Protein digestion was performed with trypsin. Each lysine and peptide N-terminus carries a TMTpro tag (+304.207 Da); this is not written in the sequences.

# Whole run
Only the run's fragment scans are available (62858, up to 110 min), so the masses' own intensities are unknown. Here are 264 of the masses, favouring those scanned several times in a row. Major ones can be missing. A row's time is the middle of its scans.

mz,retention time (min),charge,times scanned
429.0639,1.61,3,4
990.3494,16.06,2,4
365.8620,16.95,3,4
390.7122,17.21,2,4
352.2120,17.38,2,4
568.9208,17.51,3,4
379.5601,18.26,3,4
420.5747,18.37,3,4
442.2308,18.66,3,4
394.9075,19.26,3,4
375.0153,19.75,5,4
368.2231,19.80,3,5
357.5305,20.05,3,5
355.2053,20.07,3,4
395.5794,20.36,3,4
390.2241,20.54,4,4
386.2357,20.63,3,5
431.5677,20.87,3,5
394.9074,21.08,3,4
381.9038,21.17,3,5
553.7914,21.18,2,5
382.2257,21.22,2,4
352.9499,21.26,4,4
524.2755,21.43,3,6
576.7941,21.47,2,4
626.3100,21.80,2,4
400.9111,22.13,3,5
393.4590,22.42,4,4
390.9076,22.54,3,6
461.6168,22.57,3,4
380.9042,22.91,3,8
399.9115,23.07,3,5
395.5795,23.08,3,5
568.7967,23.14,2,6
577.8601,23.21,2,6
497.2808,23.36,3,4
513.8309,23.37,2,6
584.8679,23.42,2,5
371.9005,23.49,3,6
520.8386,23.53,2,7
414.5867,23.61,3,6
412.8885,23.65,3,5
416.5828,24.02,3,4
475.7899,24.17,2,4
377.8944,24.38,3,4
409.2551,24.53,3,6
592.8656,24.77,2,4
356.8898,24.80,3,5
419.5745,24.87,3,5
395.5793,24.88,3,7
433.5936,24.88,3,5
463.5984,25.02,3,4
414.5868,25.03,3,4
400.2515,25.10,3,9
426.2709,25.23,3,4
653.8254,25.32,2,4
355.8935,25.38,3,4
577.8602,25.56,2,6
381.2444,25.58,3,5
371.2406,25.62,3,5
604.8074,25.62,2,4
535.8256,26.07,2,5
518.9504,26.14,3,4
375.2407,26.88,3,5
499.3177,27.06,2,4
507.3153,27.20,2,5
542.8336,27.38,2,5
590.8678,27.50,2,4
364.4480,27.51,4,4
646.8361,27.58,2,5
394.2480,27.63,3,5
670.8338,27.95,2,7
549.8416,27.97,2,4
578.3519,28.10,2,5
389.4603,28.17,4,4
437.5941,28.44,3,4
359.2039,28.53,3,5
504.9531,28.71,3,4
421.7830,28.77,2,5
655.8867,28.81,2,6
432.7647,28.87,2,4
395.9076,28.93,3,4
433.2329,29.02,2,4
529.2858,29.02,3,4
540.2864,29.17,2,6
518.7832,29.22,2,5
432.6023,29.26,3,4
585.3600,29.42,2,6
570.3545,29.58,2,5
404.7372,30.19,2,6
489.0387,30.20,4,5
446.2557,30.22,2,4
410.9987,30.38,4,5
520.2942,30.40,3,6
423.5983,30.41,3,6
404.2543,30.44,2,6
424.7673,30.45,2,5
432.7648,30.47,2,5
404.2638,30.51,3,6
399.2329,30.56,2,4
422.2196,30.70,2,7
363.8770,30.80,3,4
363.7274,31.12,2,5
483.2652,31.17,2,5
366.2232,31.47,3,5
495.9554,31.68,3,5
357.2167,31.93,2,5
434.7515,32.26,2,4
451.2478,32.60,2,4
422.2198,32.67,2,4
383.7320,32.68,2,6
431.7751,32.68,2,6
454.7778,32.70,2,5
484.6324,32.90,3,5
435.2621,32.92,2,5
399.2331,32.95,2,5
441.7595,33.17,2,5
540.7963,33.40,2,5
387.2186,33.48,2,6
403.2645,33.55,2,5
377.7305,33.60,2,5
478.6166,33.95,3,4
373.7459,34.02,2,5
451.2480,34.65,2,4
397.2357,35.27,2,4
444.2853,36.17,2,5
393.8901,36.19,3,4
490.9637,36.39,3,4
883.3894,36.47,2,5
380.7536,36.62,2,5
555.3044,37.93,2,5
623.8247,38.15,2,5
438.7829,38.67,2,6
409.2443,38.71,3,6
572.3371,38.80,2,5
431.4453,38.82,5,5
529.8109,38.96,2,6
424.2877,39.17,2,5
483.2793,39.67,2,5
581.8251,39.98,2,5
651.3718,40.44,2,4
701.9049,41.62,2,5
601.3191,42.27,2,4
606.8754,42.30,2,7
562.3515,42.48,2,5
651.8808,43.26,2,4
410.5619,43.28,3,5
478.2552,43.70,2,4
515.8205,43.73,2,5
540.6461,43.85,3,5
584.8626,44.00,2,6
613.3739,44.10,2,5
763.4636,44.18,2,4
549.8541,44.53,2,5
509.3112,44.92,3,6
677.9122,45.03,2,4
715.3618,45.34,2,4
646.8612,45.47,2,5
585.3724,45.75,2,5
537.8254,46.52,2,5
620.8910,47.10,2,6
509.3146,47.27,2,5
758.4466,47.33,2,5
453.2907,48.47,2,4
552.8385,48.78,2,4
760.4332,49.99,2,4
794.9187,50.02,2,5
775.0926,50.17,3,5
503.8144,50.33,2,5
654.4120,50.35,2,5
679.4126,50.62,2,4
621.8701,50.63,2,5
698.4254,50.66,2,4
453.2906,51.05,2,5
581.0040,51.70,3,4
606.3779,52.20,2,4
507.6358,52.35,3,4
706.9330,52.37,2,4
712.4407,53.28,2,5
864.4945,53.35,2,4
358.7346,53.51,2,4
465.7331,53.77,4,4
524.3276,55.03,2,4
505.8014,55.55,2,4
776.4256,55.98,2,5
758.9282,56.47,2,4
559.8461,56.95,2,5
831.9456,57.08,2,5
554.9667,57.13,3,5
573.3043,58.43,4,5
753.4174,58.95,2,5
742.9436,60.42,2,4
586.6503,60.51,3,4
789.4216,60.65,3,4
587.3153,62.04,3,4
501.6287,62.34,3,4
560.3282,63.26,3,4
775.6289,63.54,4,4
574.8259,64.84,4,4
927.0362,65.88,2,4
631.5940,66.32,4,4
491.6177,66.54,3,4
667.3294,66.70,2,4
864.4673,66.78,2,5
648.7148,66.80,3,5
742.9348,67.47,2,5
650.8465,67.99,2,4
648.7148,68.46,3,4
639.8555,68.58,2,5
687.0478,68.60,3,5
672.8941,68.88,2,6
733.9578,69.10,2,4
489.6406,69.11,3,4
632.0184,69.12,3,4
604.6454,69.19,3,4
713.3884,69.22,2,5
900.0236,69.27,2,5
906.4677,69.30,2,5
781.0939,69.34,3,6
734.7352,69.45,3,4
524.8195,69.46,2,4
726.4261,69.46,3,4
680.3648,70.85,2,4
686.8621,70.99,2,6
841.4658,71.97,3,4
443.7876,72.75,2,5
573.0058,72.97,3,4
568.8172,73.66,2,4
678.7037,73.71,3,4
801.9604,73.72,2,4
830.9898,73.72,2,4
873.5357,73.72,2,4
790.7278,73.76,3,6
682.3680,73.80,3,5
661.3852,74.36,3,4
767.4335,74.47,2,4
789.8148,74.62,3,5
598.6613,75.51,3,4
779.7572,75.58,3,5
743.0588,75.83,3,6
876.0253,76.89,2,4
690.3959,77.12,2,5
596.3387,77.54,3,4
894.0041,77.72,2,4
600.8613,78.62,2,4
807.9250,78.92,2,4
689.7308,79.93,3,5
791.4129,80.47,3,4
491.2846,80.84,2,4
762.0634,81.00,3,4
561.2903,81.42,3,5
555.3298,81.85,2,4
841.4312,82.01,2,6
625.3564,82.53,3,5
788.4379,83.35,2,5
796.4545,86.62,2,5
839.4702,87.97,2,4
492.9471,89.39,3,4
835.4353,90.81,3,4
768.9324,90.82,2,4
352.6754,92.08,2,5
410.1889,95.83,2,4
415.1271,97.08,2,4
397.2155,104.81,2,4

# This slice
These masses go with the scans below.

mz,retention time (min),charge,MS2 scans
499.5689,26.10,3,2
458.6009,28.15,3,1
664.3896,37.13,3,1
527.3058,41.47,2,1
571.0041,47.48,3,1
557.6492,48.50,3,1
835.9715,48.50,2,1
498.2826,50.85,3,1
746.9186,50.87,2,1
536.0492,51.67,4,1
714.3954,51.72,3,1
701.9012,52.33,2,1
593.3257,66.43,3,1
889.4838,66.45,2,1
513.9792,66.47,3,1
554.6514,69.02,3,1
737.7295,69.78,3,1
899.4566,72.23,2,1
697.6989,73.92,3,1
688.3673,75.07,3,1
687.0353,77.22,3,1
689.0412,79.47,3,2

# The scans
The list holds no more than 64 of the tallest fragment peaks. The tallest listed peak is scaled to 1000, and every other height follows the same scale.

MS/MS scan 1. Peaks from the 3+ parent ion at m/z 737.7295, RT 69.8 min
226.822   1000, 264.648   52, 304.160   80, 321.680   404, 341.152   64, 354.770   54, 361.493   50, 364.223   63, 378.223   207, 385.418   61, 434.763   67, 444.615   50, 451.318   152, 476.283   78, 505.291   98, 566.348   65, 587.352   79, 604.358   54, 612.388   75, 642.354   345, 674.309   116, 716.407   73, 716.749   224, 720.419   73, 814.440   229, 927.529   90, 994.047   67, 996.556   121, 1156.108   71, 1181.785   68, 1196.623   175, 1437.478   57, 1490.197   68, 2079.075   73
Putative IDs:
- AEHILM(ox)PGDIPVIQSDR: 90%
Interpreted peaks: 321.68 b3²⁺, 378.22 b4²⁺, 434.76 b5²⁺, 505.29 b2, 642.35 b3, 814.44 y7, 927.53 y8, 1196.62 y11

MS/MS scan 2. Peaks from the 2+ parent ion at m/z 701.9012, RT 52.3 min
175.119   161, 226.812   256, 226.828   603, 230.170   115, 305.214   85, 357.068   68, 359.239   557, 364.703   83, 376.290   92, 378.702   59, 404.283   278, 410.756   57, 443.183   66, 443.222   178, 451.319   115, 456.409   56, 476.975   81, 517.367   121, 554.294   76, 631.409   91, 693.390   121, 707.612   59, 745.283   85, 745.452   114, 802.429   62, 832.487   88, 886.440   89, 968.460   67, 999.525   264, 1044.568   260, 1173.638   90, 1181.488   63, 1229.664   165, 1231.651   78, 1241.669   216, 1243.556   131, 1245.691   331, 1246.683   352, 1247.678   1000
Putative IDs:
- VLNNSPDIAR: 99%
Interpreted peaks: 175.12 y1, 305.21 tag ion, 359.24 y3, 376.29 a1, 404.28 b1, 517.37 b2, 554.29 y5-NH3, 631.41 b3, 693.39 parent-NH3²⁺, 745.45 b4, 832.49 b5, 886.44 y8, 999.53 y9, 1044.57 b7

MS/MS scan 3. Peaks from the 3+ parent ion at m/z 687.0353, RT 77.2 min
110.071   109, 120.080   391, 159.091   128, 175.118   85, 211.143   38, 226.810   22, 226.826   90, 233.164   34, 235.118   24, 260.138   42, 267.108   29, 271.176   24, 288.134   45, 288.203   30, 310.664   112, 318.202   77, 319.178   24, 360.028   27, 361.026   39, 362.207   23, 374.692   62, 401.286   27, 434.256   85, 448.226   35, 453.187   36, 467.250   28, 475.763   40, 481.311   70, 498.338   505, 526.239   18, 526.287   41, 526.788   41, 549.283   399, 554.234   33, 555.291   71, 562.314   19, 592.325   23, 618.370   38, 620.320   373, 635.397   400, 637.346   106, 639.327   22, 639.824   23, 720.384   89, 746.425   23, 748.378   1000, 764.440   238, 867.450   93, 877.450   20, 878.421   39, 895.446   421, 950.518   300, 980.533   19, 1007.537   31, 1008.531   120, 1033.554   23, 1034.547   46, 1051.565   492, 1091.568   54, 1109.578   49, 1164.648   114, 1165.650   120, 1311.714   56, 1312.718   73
Putative IDs:
- EDAQFITWEHPLIR: 99%
Interpreted peaks: 110.07 immonium H, 120.08 immonium F, 159.09 immonium W, 175.12 y1, 211.14 internal-PL, 235.12 internal-HP, 260.14 internal-TW-CO, 267.11 internal-EH, 271.18 y2-NH3, 288.13 internal-TW, 288.20 y2, 318.20 y5²⁺, 362.21 internal-FIT, 401.29 y3, 434.26 b1, 453.19 internal-WEH, 467.25 y7-NH3²⁺, 475.76 y7²⁺, 481.31 y4-NH3, 498.34 y4, 526.29 y8²⁺, 526.79 y8²⁺ iso1, 549.28 b2, 554.23 internal-TWEH, 592.33 a3, 618.37 y5-NH3, 620.32 b3, 635.40 y5, 720.38 a4, 746.43 y6-H2O, 748.38 b4, 764.44 y6, 867.45 a5, 878.42 b5-NH3, 895.45 b5, 950.52 y7, 980.53 a6, 1008.53 b6, 1033.55 y8-H2O, 1034.55 y8-NH3, 1051.57 y8, 1091.57 b7-H2O, 1109.58 b7, 1164.65 y9, 1165.65 y9 iso1, 1311.71 y10, 1312.72 y10 iso1

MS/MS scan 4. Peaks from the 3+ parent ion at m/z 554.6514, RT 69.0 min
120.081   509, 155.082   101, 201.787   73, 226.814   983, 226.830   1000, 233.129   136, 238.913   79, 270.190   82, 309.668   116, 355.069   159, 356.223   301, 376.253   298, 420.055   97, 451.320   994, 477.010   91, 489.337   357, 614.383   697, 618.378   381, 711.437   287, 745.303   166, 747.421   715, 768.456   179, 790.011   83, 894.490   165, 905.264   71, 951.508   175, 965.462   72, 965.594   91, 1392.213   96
Putative IDs:
- AIEEFGPYK: 99%
Interpreted peaks: 120.08 immonium F, 155.08 internal-GP, 356.22 y3²⁺, 376.25 b1, 451.32 y1, 489.34 b2, 614.38 y2, 618.38 b3, 711.44 y3, 747.42 b4, 768.46 y4, 894.49 b5, 951.51 b6

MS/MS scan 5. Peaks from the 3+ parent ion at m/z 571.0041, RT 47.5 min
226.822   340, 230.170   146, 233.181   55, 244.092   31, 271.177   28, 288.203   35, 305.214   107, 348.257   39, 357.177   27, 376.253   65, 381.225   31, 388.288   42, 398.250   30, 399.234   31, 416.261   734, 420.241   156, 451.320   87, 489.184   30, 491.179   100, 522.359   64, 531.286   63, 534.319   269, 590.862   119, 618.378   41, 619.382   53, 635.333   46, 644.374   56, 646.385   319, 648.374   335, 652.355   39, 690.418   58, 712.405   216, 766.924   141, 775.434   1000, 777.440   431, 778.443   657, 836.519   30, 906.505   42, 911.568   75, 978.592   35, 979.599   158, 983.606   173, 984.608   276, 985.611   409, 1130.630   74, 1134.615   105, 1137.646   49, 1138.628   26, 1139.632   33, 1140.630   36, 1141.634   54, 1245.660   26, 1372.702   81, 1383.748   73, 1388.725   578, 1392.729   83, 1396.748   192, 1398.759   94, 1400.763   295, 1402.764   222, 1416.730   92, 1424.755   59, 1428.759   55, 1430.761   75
Putative IDs:
- DTNKIDQIR: 99%
Interpreted peaks: 271.18 y2-NH3, 288.20 y2, 305.21 tag ion, 357.18 internal-IDQ, 398.25 y3-H2O, 399.23 y3-NH3, 416.26 y3, 420.24 b1, 531.29 y4, 534.32 b4²⁺, 590.86 b5²⁺, 635.33 b3, 644.37 y5, 646.39 y8²⁺, 648.37 b6²⁺, 712.41 b7²⁺

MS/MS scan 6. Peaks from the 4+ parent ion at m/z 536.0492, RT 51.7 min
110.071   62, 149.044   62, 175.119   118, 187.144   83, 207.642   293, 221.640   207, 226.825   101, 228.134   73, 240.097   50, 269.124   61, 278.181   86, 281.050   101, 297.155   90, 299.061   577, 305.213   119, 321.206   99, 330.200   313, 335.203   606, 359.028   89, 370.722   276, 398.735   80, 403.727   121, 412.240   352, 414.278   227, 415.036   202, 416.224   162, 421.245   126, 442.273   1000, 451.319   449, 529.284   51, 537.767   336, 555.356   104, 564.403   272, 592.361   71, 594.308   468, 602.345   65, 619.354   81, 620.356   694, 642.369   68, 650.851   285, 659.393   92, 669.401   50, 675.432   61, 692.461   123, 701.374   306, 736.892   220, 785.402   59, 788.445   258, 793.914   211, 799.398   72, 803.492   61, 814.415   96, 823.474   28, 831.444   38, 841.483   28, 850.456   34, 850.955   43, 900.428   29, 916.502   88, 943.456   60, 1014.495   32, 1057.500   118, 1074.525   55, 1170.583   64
Putative IDs:
- HLNATIINEGDINTRR: 99%
Interpreted peaks: 110.07 immonium H, 175.12 y1, 221.64 b1²⁺, 228.13 internal-LN, 278.18 b2²⁺, 305.21 tag ion, 330.20 y5²⁺, 335.20 b3²⁺, 370.72 b4²⁺, 412.24 b5-H2O²⁺, 414.28 a1, 416.22 y7²⁺, 421.25 b5²⁺, 442.27 b1, 529.28 y4-NH3, 537.77 y9²⁺, 555.36 b2, 594.31 y10²⁺, 642.37 y5-NH3, 650.85 y11²⁺, 659.39 y5, 669.40 b3, 701.37 y12²⁺, 736.89 y13²⁺, 785.40 y14-NH3²⁺, 793.91 y14²⁺, 814.42 y7-NH3, 823.47 b5-H2O, 831.44 y7, 841.48 b5, 850.46 y15²⁺, 850.96 y15²⁺ iso1, 943.46 y8-NH3, 1057.50 y9-NH3, 1074.53 y9, 1170.58 y10-NH3

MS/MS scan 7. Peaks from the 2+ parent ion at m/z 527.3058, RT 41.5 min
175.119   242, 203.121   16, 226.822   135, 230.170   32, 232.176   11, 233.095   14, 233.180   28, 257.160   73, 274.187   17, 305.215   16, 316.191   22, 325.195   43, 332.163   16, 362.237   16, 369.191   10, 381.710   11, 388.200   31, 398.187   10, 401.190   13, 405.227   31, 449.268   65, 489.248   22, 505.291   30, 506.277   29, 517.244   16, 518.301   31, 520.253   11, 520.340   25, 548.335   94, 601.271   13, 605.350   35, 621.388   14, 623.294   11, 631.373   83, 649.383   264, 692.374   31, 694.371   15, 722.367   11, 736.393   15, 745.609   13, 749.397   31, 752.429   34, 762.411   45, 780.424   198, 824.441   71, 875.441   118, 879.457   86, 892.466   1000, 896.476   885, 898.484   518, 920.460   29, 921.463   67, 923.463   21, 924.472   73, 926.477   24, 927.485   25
Putative IDs:
- GSVTMVR: 99%
Interpreted peaks: 175.12 y1, 257.16 y2-NH3, 274.19 y2, 305.22 tag ion, 332.16 internal-VTM, 362.24 b1, 388.20 y3-NH3, 405.23 y3, 449.27 b2, 489.25 y4-NH3, 506.28 y4, 518.30 parent-H2O²⁺, 520.34 a3, 548.34 b3, 621.39 a4, 631.37 b4-H2O, 649.38 b4, 692.37 y6, 752.43 a5, 762.41 b5-H2O, 780.42 b5

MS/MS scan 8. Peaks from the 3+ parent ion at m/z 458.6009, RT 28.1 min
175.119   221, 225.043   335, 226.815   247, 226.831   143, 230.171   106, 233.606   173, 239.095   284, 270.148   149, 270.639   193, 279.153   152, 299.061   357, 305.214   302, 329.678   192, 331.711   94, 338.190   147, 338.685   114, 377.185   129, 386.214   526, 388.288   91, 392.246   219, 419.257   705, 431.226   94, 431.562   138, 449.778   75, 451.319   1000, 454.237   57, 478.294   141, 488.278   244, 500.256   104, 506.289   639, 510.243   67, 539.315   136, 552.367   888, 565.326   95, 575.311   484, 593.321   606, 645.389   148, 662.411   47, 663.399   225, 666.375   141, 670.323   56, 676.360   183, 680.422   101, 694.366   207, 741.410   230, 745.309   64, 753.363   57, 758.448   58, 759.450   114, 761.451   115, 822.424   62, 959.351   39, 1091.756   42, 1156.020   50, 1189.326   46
Putative IDs:
- NSSTQTK: 99%
Interpreted peaks: 305.21 tag ion, 331.71 y3-H2O²⁺, 419.26 b1, 451.32 y1, 478.29 a2, 488.28 b2-H2O, 506.29 b2, 552.37 y2, 565.33 a3, 575.31 b3-H2O, 593.32 b3, 662.41 y3-H2O, 663.40 y3-NH3, 666.38 a4, 676.36 b4-H2O, 680.42 y3, 694.37 b4, 822.42 b5

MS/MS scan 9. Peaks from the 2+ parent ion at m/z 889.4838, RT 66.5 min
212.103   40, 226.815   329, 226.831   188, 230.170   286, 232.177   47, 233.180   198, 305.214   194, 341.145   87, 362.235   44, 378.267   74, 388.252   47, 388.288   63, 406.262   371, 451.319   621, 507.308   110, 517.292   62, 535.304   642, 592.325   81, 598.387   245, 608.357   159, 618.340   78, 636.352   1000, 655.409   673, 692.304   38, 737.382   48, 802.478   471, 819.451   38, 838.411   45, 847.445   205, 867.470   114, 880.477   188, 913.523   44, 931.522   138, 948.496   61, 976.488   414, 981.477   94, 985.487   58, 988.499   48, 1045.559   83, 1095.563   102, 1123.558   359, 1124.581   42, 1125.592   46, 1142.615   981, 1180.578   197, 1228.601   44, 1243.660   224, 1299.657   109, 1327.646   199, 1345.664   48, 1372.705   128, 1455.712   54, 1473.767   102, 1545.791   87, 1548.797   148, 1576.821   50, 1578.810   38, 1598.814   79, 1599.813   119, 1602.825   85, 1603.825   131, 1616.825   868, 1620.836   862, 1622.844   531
Putative IDs:
- TETPNEFGFK: 99%
Interpreted peaks: 212.10 internal-PN, 305.21 tag ion, 341.15 internal-PNE, 378.27 a1, 406.26 b1, 451.32 y1, 507.31 a2, 517.29 b2-H2O, 535.30 b2, 598.39 y2, 608.36 a3, 618.34 b3-H2O, 636.35 b3, 655.41 y3, 692.30 internal-PNEFGF, 802.48 y4, 819.45 a5, 847.45 b5, 880.48 parent-H2O²⁺, 931.52 y5, 948.50 a6, 976.49 b6, 1045.56 y6, 1095.56 a7, 1123.56 b7, 1125.59 y7-NH3, 1142.62 y7, 1180.58 b8, 1243.66 y8, 1299.66 a9, 1327.65 b9, 1372.71 y9

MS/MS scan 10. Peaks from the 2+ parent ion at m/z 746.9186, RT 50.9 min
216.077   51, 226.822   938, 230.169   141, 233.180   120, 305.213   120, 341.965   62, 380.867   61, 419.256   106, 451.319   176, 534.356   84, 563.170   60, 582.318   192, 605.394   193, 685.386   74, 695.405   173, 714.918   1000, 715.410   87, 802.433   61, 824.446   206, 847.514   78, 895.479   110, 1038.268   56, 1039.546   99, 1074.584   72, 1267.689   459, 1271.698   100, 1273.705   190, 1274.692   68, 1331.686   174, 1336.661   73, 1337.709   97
Putative IDs:
- NYIEAM(ox)K: 99%
Interpreted peaks: 305.21 tag ion, 419.26 b1, 451.32 y1, 534.36 y2-CH4SO, 582.32 b2, 605.39 y3-CH4SO, 695.41 b3, 714.92 parent-CH4SO²⁺, 824.45 b4, 847.51 y5-CH4SO, 895.48 b5, 1074.58 y6

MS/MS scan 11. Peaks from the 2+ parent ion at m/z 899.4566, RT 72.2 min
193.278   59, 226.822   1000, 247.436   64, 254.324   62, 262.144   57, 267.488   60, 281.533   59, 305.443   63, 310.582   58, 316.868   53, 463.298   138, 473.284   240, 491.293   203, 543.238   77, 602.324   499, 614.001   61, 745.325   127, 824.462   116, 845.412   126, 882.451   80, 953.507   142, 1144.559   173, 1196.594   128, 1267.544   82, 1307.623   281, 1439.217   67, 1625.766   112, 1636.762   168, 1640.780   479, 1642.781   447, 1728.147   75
Putative IDs:
- WYGLEQDEGALGR: 99%
Interpreted peaks: 463.30 a1, 473.28 y5, 491.29 b1, 602.32 y6, 824.46 b4, 845.41 y8, 953.51 b5, 1144.56 y11, 1196.59 b7, 1307.62 y12

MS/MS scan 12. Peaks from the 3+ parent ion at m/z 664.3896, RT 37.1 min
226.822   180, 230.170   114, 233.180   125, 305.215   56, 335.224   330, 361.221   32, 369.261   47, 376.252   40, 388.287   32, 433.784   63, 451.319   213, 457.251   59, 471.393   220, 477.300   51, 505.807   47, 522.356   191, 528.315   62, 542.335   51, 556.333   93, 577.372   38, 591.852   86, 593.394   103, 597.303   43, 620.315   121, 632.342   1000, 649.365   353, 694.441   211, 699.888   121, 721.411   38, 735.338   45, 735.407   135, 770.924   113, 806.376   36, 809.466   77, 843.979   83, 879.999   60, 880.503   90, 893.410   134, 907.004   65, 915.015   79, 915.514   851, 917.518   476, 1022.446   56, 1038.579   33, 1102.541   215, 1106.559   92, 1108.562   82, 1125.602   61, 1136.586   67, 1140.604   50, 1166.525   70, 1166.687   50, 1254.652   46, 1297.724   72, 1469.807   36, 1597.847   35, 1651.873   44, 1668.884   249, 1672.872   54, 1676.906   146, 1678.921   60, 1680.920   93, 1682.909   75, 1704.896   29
Putative IDs:
- KESGTADTAAK: 99%
Interpreted peaks: 305.22 tag ion, 369.26 b1²⁺, 433.78 b2²⁺, 451.32 y1, 477.30 b3²⁺, 505.81 b4²⁺, 522.36 y2, 556.33 b5²⁺, 591.85 b6²⁺, 593.39 y3, 649.37 b7²⁺, 694.44 y4, 699.89 b8²⁺, 735.41 b9²⁺, 770.92 b10²⁺, 809.47 y5, 880.50 y6, 1038.58 y8, 1125.60 y9, 1254.65 y10, 1297.72 b7, 1469.81 b9

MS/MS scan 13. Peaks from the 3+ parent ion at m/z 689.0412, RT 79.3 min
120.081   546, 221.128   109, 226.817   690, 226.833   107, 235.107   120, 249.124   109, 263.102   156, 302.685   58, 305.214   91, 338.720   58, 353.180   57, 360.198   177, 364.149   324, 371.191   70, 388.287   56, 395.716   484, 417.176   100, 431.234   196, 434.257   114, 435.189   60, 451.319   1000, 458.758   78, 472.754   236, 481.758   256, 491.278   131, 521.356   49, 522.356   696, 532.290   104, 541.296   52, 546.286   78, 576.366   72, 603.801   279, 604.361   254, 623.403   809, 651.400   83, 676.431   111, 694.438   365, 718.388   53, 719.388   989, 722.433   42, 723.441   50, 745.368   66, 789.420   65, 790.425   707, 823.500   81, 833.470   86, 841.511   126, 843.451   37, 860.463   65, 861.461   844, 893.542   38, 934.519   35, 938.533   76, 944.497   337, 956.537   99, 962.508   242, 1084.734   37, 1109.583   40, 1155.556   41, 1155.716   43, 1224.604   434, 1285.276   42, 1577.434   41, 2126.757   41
Putative IDs:
- EGIDAATFDFATAK: 99%
Interpreted peaks: 120.08 immonium F, 221.13 internal-TF-CO, 235.11 internal-FD-CO, 249.12 internal-TF, 263.10 internal-FD, 305.21 tag ion, 338.72 y4-H2O²⁺, 364.15 internal-TFD, 371.19 internal-IDAA, 434.26 b1, 435.19 internal-ATFD, 451.32 y1, 491.28 b2, 522.36 y2, 576.37 a3, 604.36 b3, 623.40 y3, 676.43 y4-H2O, 694.44 y4, 719.39 b4, 790.43 b5, 823.50 y5-H2O, 833.47 a6, 841.51 y5, 843.45 b6-H2O, 861.46 b6, 934.52 a7, 938.53 y6-H2O, 944.50 b7-H2O, 956.54 y6, 962.51 b7, 1109.58 b8, 1224.60 b9

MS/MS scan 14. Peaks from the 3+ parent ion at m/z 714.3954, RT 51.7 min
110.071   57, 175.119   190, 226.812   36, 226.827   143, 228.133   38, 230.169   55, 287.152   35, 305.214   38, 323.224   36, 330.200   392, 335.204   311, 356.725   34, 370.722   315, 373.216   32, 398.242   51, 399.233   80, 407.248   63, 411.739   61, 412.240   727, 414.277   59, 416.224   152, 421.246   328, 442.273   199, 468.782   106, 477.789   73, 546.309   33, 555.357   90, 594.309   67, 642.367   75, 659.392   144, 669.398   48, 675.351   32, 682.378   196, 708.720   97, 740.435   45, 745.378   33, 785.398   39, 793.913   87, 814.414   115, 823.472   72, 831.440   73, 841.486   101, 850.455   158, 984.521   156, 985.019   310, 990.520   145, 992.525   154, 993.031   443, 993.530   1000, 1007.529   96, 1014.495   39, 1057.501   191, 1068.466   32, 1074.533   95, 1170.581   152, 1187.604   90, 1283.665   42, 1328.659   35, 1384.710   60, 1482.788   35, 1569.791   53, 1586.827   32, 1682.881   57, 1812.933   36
The same neutral mass as scan 6, at another charge and at about the same time. The peaks in common include that scan's y5, y5²⁺, y7, y7²⁺, y9, y10²⁺, y14²⁺ and y15²⁺.
Putative IDs:
- HLNATIINEGDINTRR: 99%
Interpreted peaks: 110.07 immonium H, 175.12 y1, 228.13 internal-LN, 305.21 tag ion, 330.20 y5²⁺, 335.20 b3²⁺, 370.72 b4²⁺, 412.24 b5-H2O²⁺, 414.28 a1, 416.22 y7²⁺, 421.25 b5²⁺, 442.27 b1, 468.78 b6-H2O²⁺, 477.79 b6²⁺, 546.31 y4, 555.36 b2, 594.31 y10²⁺, 642.37 y5-NH3, 659.39 y5, 669.40 b3, 708.72 parent-NH3³⁺, 740.44 b4, 785.40 y14-NH3²⁺, 793.91 y14²⁺, 814.41 y7-NH3, 823.47 b5-H2O, 831.44 y7, 841.49 b5, 850.46 y15²⁺, 1057.50 y9-NH3, 1074.53 y9, 1170.58 y10-NH3, 1187.60 y10, 1283.67 y11-NH3, 1384.71 y12-NH3, 1482.79 b11, 1569.79 y14-NH3, 1586.83 y14, 1682.88 y15-NH3

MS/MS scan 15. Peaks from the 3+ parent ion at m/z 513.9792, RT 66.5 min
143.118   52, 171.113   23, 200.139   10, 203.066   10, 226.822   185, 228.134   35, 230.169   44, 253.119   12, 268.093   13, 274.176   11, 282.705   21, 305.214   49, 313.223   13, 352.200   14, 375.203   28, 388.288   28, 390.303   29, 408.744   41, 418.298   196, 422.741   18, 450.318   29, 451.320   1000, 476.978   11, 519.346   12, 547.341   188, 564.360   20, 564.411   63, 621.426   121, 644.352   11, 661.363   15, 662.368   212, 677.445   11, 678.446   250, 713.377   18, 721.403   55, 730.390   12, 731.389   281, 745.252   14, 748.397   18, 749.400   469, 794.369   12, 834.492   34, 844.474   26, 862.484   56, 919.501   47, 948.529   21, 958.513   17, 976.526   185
Putative IDs:
- LEN(deam)SLGGIK: 99%
Interpreted peaks: 143.12 internal-LG-CO, 171.11 internal-LG, 203.07 internal-N(deam)S, 228.13 internal-LGG, 282.71 y2²⁺, 305.21 tag ion, 390.30 a1, 418.30 b1, 451.32 y1, 519.35 a2, 547.34 b2, 621.43 y3, 644.35 b3-H2O, 662.37 b3, 678.45 y4, 721.40 a4, 731.39 b4-H2O, 749.40 b4, 834.49 a5, 844.47 b5-H2O, 862.48 b5, 919.50 b6, 948.53 a7, 958.51 b7-H2O, 976.53 b7

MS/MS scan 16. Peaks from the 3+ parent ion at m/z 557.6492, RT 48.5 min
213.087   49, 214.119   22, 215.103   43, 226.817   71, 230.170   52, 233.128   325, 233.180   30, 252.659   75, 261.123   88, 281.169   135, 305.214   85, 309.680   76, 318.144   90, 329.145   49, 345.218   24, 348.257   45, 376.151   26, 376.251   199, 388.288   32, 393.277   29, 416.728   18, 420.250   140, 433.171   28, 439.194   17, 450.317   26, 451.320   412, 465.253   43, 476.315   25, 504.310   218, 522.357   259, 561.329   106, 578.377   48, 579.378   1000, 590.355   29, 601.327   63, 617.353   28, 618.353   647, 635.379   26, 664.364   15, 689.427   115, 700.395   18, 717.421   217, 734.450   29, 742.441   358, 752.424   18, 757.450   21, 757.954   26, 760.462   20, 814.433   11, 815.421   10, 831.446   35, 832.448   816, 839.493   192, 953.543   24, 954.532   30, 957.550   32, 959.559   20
Putative IDs:
- AQGGVDPYGAK: 99%
Interpreted peaks: 213.09 internal-DP, 214.12 internal-GGV, 215.10 internal-VD, 233.13 internal-PY-CO, 261.12 internal-PY, 305.21 tag ion, 318.14 internal-PYG, 329.15 internal-GGVD, 348.26 a1, 376.15 internal-DPY, 376.25 b1, 420.25 y5²⁺, 433.17 internal-DPYG, 451.32 y1, 476.32 a2, 504.31 b2, 522.36 y2, 561.33 b3, 579.38 y3, 590.36 a4, 601.33 b4-NH3, 618.35 b4, 689.43 a5, 700.40 b5-NH3, 717.42 b5, 742.44 y4, 814.43 b6-H2O, 815.42 b6-NH3, 832.45 b6, 839.49 y5

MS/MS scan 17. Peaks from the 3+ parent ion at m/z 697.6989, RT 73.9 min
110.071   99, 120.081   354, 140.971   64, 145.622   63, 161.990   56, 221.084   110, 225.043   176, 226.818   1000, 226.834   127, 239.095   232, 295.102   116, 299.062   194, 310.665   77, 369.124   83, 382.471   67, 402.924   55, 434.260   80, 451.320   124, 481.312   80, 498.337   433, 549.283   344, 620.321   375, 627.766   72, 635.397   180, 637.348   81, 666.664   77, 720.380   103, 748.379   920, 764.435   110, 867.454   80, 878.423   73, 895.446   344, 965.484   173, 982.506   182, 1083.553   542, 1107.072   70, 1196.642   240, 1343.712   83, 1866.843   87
Compared with scan 3, this peptide measures about 31.99 Da heavier. The peaks in common include scan 3's b1, b2, b3, b4, b5, y4, y5 and y6. Moved by the same mass: that scan's y7 to 982.51, y8 to 1083.55, y9 to 1196.64, y10 to 1343.71.
Putative IDs:
- EDAQFITW(diox)EHPLIR: 90%
Interpreted peaks: 110.07 immonium H, 120.08 immonium F, 434.26 b1, 481.31 y4-NH3, 498.34 y4, 549.28 b2, 620.32 b3, 635.40 y5, 720.38 a4, 748.38 b4, 764.44 y6, 867.45 a5, 878.42 b5-NH3, 895.45 b5, 965.48 y7-NH3, 982.51 y7, 1083.55 y8, 1196.64 y9, 1343.71 y10

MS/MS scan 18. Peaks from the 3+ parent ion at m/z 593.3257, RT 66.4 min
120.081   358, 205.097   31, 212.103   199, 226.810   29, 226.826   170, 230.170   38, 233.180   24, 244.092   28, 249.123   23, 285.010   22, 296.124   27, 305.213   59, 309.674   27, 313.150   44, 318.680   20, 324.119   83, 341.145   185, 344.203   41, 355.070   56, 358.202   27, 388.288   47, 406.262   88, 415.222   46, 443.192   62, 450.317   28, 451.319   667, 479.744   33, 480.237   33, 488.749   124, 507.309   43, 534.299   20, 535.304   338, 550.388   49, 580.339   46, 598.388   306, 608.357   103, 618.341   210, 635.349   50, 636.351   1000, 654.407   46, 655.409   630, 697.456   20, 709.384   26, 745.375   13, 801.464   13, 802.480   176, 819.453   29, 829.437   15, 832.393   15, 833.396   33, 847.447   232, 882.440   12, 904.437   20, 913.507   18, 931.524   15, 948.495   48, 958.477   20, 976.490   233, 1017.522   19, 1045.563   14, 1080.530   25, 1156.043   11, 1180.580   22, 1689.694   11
The same neutral mass as scan 9, at another charge and at about the same time. Recurring here: that scan's b6, b8, y1, y2, y3, y4, y5 and y6.
Putative IDs:
- TETPNEFGFK: 99%
Interpreted peaks: 120.08 immonium F, 205.10 internal-FG, 212.10 internal-PN, 244.09 internal-NE, 305.21 tag ion, 313.15 internal-TPN, 341.15 internal-PNE, 406.26 b1, 451.32 y1, 507.31 a2, 535.30 b2, 598.39 y2, 608.36 a3, 618.34 b3-H2O, 636.35 b3, 655.41 y3, 802.48 y4, 819.45 a5, 829.44 b5-H2O, 847.45 b5, 913.51 y5-H2O, 931.52 y5, 948.50 a6, 958.48 b6-H2O, 976.49 b6, 1045.56 y6, 1180.58 b8

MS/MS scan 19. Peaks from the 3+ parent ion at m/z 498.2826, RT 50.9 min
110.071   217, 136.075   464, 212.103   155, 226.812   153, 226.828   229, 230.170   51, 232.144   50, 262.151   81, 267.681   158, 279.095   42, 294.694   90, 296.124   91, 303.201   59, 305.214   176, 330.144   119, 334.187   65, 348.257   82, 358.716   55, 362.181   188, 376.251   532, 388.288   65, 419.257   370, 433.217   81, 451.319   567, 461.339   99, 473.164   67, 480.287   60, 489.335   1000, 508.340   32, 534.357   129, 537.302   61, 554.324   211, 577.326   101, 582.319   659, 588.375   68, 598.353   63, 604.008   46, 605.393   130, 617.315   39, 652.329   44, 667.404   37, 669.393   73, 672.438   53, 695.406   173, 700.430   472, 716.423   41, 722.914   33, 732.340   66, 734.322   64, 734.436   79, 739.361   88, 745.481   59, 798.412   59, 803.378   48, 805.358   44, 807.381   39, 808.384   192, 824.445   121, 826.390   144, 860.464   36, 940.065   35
Same neutral mass as scan 10, in a different charge state and at about the same time. Recurring here: that scan's b1, b2, b3, b4 and y1.
Putative IDs:
- NYIEAM(ox)K: 99%
Interpreted peaks: 136.08 immonium Y, 305.21 tag ion, 419.26 b1, 451.32 y1, 534.36 y2-CH4SO, 554.32 a2, 582.32 b2, 598.35 y2, 605.39 y3-CH4SO, 667.40 a3, 669.39 y3, 695.41 b3, 734.44 y4-CH4SO, 824.45 b4
Probably co-isolated: AGGSIADFTGHR, charge 3, m/z 498.27; its peaks: 577.33 b4, 617.32 y5, 732.34 y6, 803.38 y7

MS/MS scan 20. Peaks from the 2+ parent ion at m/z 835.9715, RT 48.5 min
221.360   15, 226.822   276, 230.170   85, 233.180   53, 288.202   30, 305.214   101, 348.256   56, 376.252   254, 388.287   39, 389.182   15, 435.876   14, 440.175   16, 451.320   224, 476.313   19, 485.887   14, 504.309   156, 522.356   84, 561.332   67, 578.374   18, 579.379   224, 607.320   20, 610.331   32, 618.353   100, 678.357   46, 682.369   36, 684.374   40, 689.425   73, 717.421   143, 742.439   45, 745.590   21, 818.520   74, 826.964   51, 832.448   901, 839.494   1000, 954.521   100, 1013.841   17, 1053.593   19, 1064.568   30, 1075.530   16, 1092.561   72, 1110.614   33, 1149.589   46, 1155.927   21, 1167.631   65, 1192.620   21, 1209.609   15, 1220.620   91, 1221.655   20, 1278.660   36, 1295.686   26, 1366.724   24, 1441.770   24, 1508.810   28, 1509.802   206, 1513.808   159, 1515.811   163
Same neutral mass as scan 16, in a different charge state and at about the same time. Shared peaks include scan 16's b4, b5, b6, y1, y2, y3, y4 and y5.
Putative IDs:
- AQGGVDPYGAK: 99%
Interpreted peaks: 305.21 tag ion, 348.26 a1, 376.25 b1, 389.18 internal-PYGA, 451.32 y1, 476.31 a2, 504.31 b2, 522.36 y2, 561.33 b3, 579.38 y3, 618.35 b4, 689.43 a5, 717.42 b5, 742.44 y4, 826.96 parent-H2O²⁺, 832.45 b6, 839.49 y5, 954.52 y6, 1053.59 y7, 1064.57 a8, 1075.53 b8-NH3, 1092.56 b8, 1110.61 y8, 1149.59 b9, 1167.63 y9, 1192.62 a10, 1220.62 b10, 1278.66 y10-NH3, 1295.69 y10

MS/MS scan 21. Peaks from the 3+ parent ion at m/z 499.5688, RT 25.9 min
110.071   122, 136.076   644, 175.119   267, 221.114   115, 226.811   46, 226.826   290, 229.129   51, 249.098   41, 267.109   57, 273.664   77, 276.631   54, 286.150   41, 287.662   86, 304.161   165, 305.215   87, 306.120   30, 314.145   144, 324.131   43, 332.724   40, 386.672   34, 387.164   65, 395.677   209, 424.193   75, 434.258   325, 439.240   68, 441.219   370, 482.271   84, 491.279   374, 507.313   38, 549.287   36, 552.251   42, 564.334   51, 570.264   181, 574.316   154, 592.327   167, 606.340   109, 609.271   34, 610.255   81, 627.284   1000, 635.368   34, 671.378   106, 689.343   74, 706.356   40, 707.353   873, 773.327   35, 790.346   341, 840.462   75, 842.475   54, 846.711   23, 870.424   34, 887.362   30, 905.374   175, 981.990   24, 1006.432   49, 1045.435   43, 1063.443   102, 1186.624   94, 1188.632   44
Putative IDs:
- EGTDYGEHER: 99%
Interpreted peaks: 110.07 immonium H, 136.08 immonium Y, 175.12 y1, 221.11 y3²⁺, 249.10 internal-EH-H2O, 267.11 internal-EH, 276.63 y4-H2O²⁺, 286.15 y2-H2O, 304.16 y2, 305.22 tag ion, 306.12 internal-GEH-H2O, 314.15 y5²⁺, 324.13 internal-GEH, 386.67 y6-H2O²⁺, 387.16 y6-NH3²⁺, 395.68 y6²⁺, 424.19 y3-NH3, 434.26 b1, 441.22 y3, 491.28 b2, 552.25 y4-H2O, 564.33 a3, 570.26 y4, 574.32 b3-H2O, 592.33 b3, 609.27 y5-H2O, 610.26 y5-NH3, 627.28 y5, 689.34 b4-H2O, 707.35 b4, 773.33 y6-NH3, 790.35 y6, 870.42 b5, 887.36 y7-H2O, 905.37 y7, 1045.44 y9-H2O, 1063.44 y9

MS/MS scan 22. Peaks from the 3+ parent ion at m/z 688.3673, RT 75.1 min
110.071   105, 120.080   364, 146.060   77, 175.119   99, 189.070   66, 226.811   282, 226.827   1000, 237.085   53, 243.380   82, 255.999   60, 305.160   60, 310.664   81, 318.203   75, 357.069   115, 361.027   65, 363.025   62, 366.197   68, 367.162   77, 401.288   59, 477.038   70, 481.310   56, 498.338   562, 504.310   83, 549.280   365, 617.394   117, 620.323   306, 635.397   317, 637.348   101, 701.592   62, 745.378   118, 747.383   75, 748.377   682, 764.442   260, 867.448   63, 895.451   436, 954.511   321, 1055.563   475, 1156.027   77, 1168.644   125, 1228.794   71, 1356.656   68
Compared with scan 3, this peptide measures about 4.00 Da heavier. Recurring here: that scan's b4, b5, y1, y3, y4, y5, y5²⁺ and y6. Shifted by that mass: that scan's y7 to 954.51, y8 to 1055.56, y9 to 1168.64.
Putative IDs:
- EDAQFITW(kyn)EHPLIR: 90%
Interpreted peaks: 110.07 immonium H, 120.08 immonium F, 175.12 y1, 318.20 y5²⁺, 401.29 y3, 481.31 y4-NH3, 498.34 y4, 549.28 b2, 620.32 b3, 635.40 y5, 748.38 b4, 764.44 y6, 867.45 a5, 895.45 b5, 954.51 y7, 1055.56 y8, 1168.64 y9

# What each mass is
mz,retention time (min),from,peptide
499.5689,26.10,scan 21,EGTDYGEHER
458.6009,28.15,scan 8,NSSTQTK
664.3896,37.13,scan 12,KESGTADTAAK
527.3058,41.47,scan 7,GSVTMVR
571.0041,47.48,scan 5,DTNKIDQIR
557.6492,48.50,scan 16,AQGGVDPYGAK
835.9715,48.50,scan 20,AQGGVDPYGAK
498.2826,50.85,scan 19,NYIEAM(ox)K
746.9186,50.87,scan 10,NYIEAM(ox)K
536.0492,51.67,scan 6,HLNATIINEGDINTRR
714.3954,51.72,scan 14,HLNATIINEGDINTRR
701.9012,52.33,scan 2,VLNNSPDIAR
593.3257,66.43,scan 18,TETPNEFGFK
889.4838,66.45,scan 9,TETPNEFGFK
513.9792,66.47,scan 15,LEN(deam)SLGGIK
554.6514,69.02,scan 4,AIEEFGPYK
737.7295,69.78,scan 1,AEHILM(ox)PGDIPVIQSDR
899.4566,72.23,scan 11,WYGLEQDEGALGR
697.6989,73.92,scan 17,EDAQFITW(diox)EHPLIR
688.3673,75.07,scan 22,EDAQFITW(kyn)EHPLIR
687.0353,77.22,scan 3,EDAQFITWEHPLIR
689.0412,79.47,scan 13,EGIDAATFDFATAK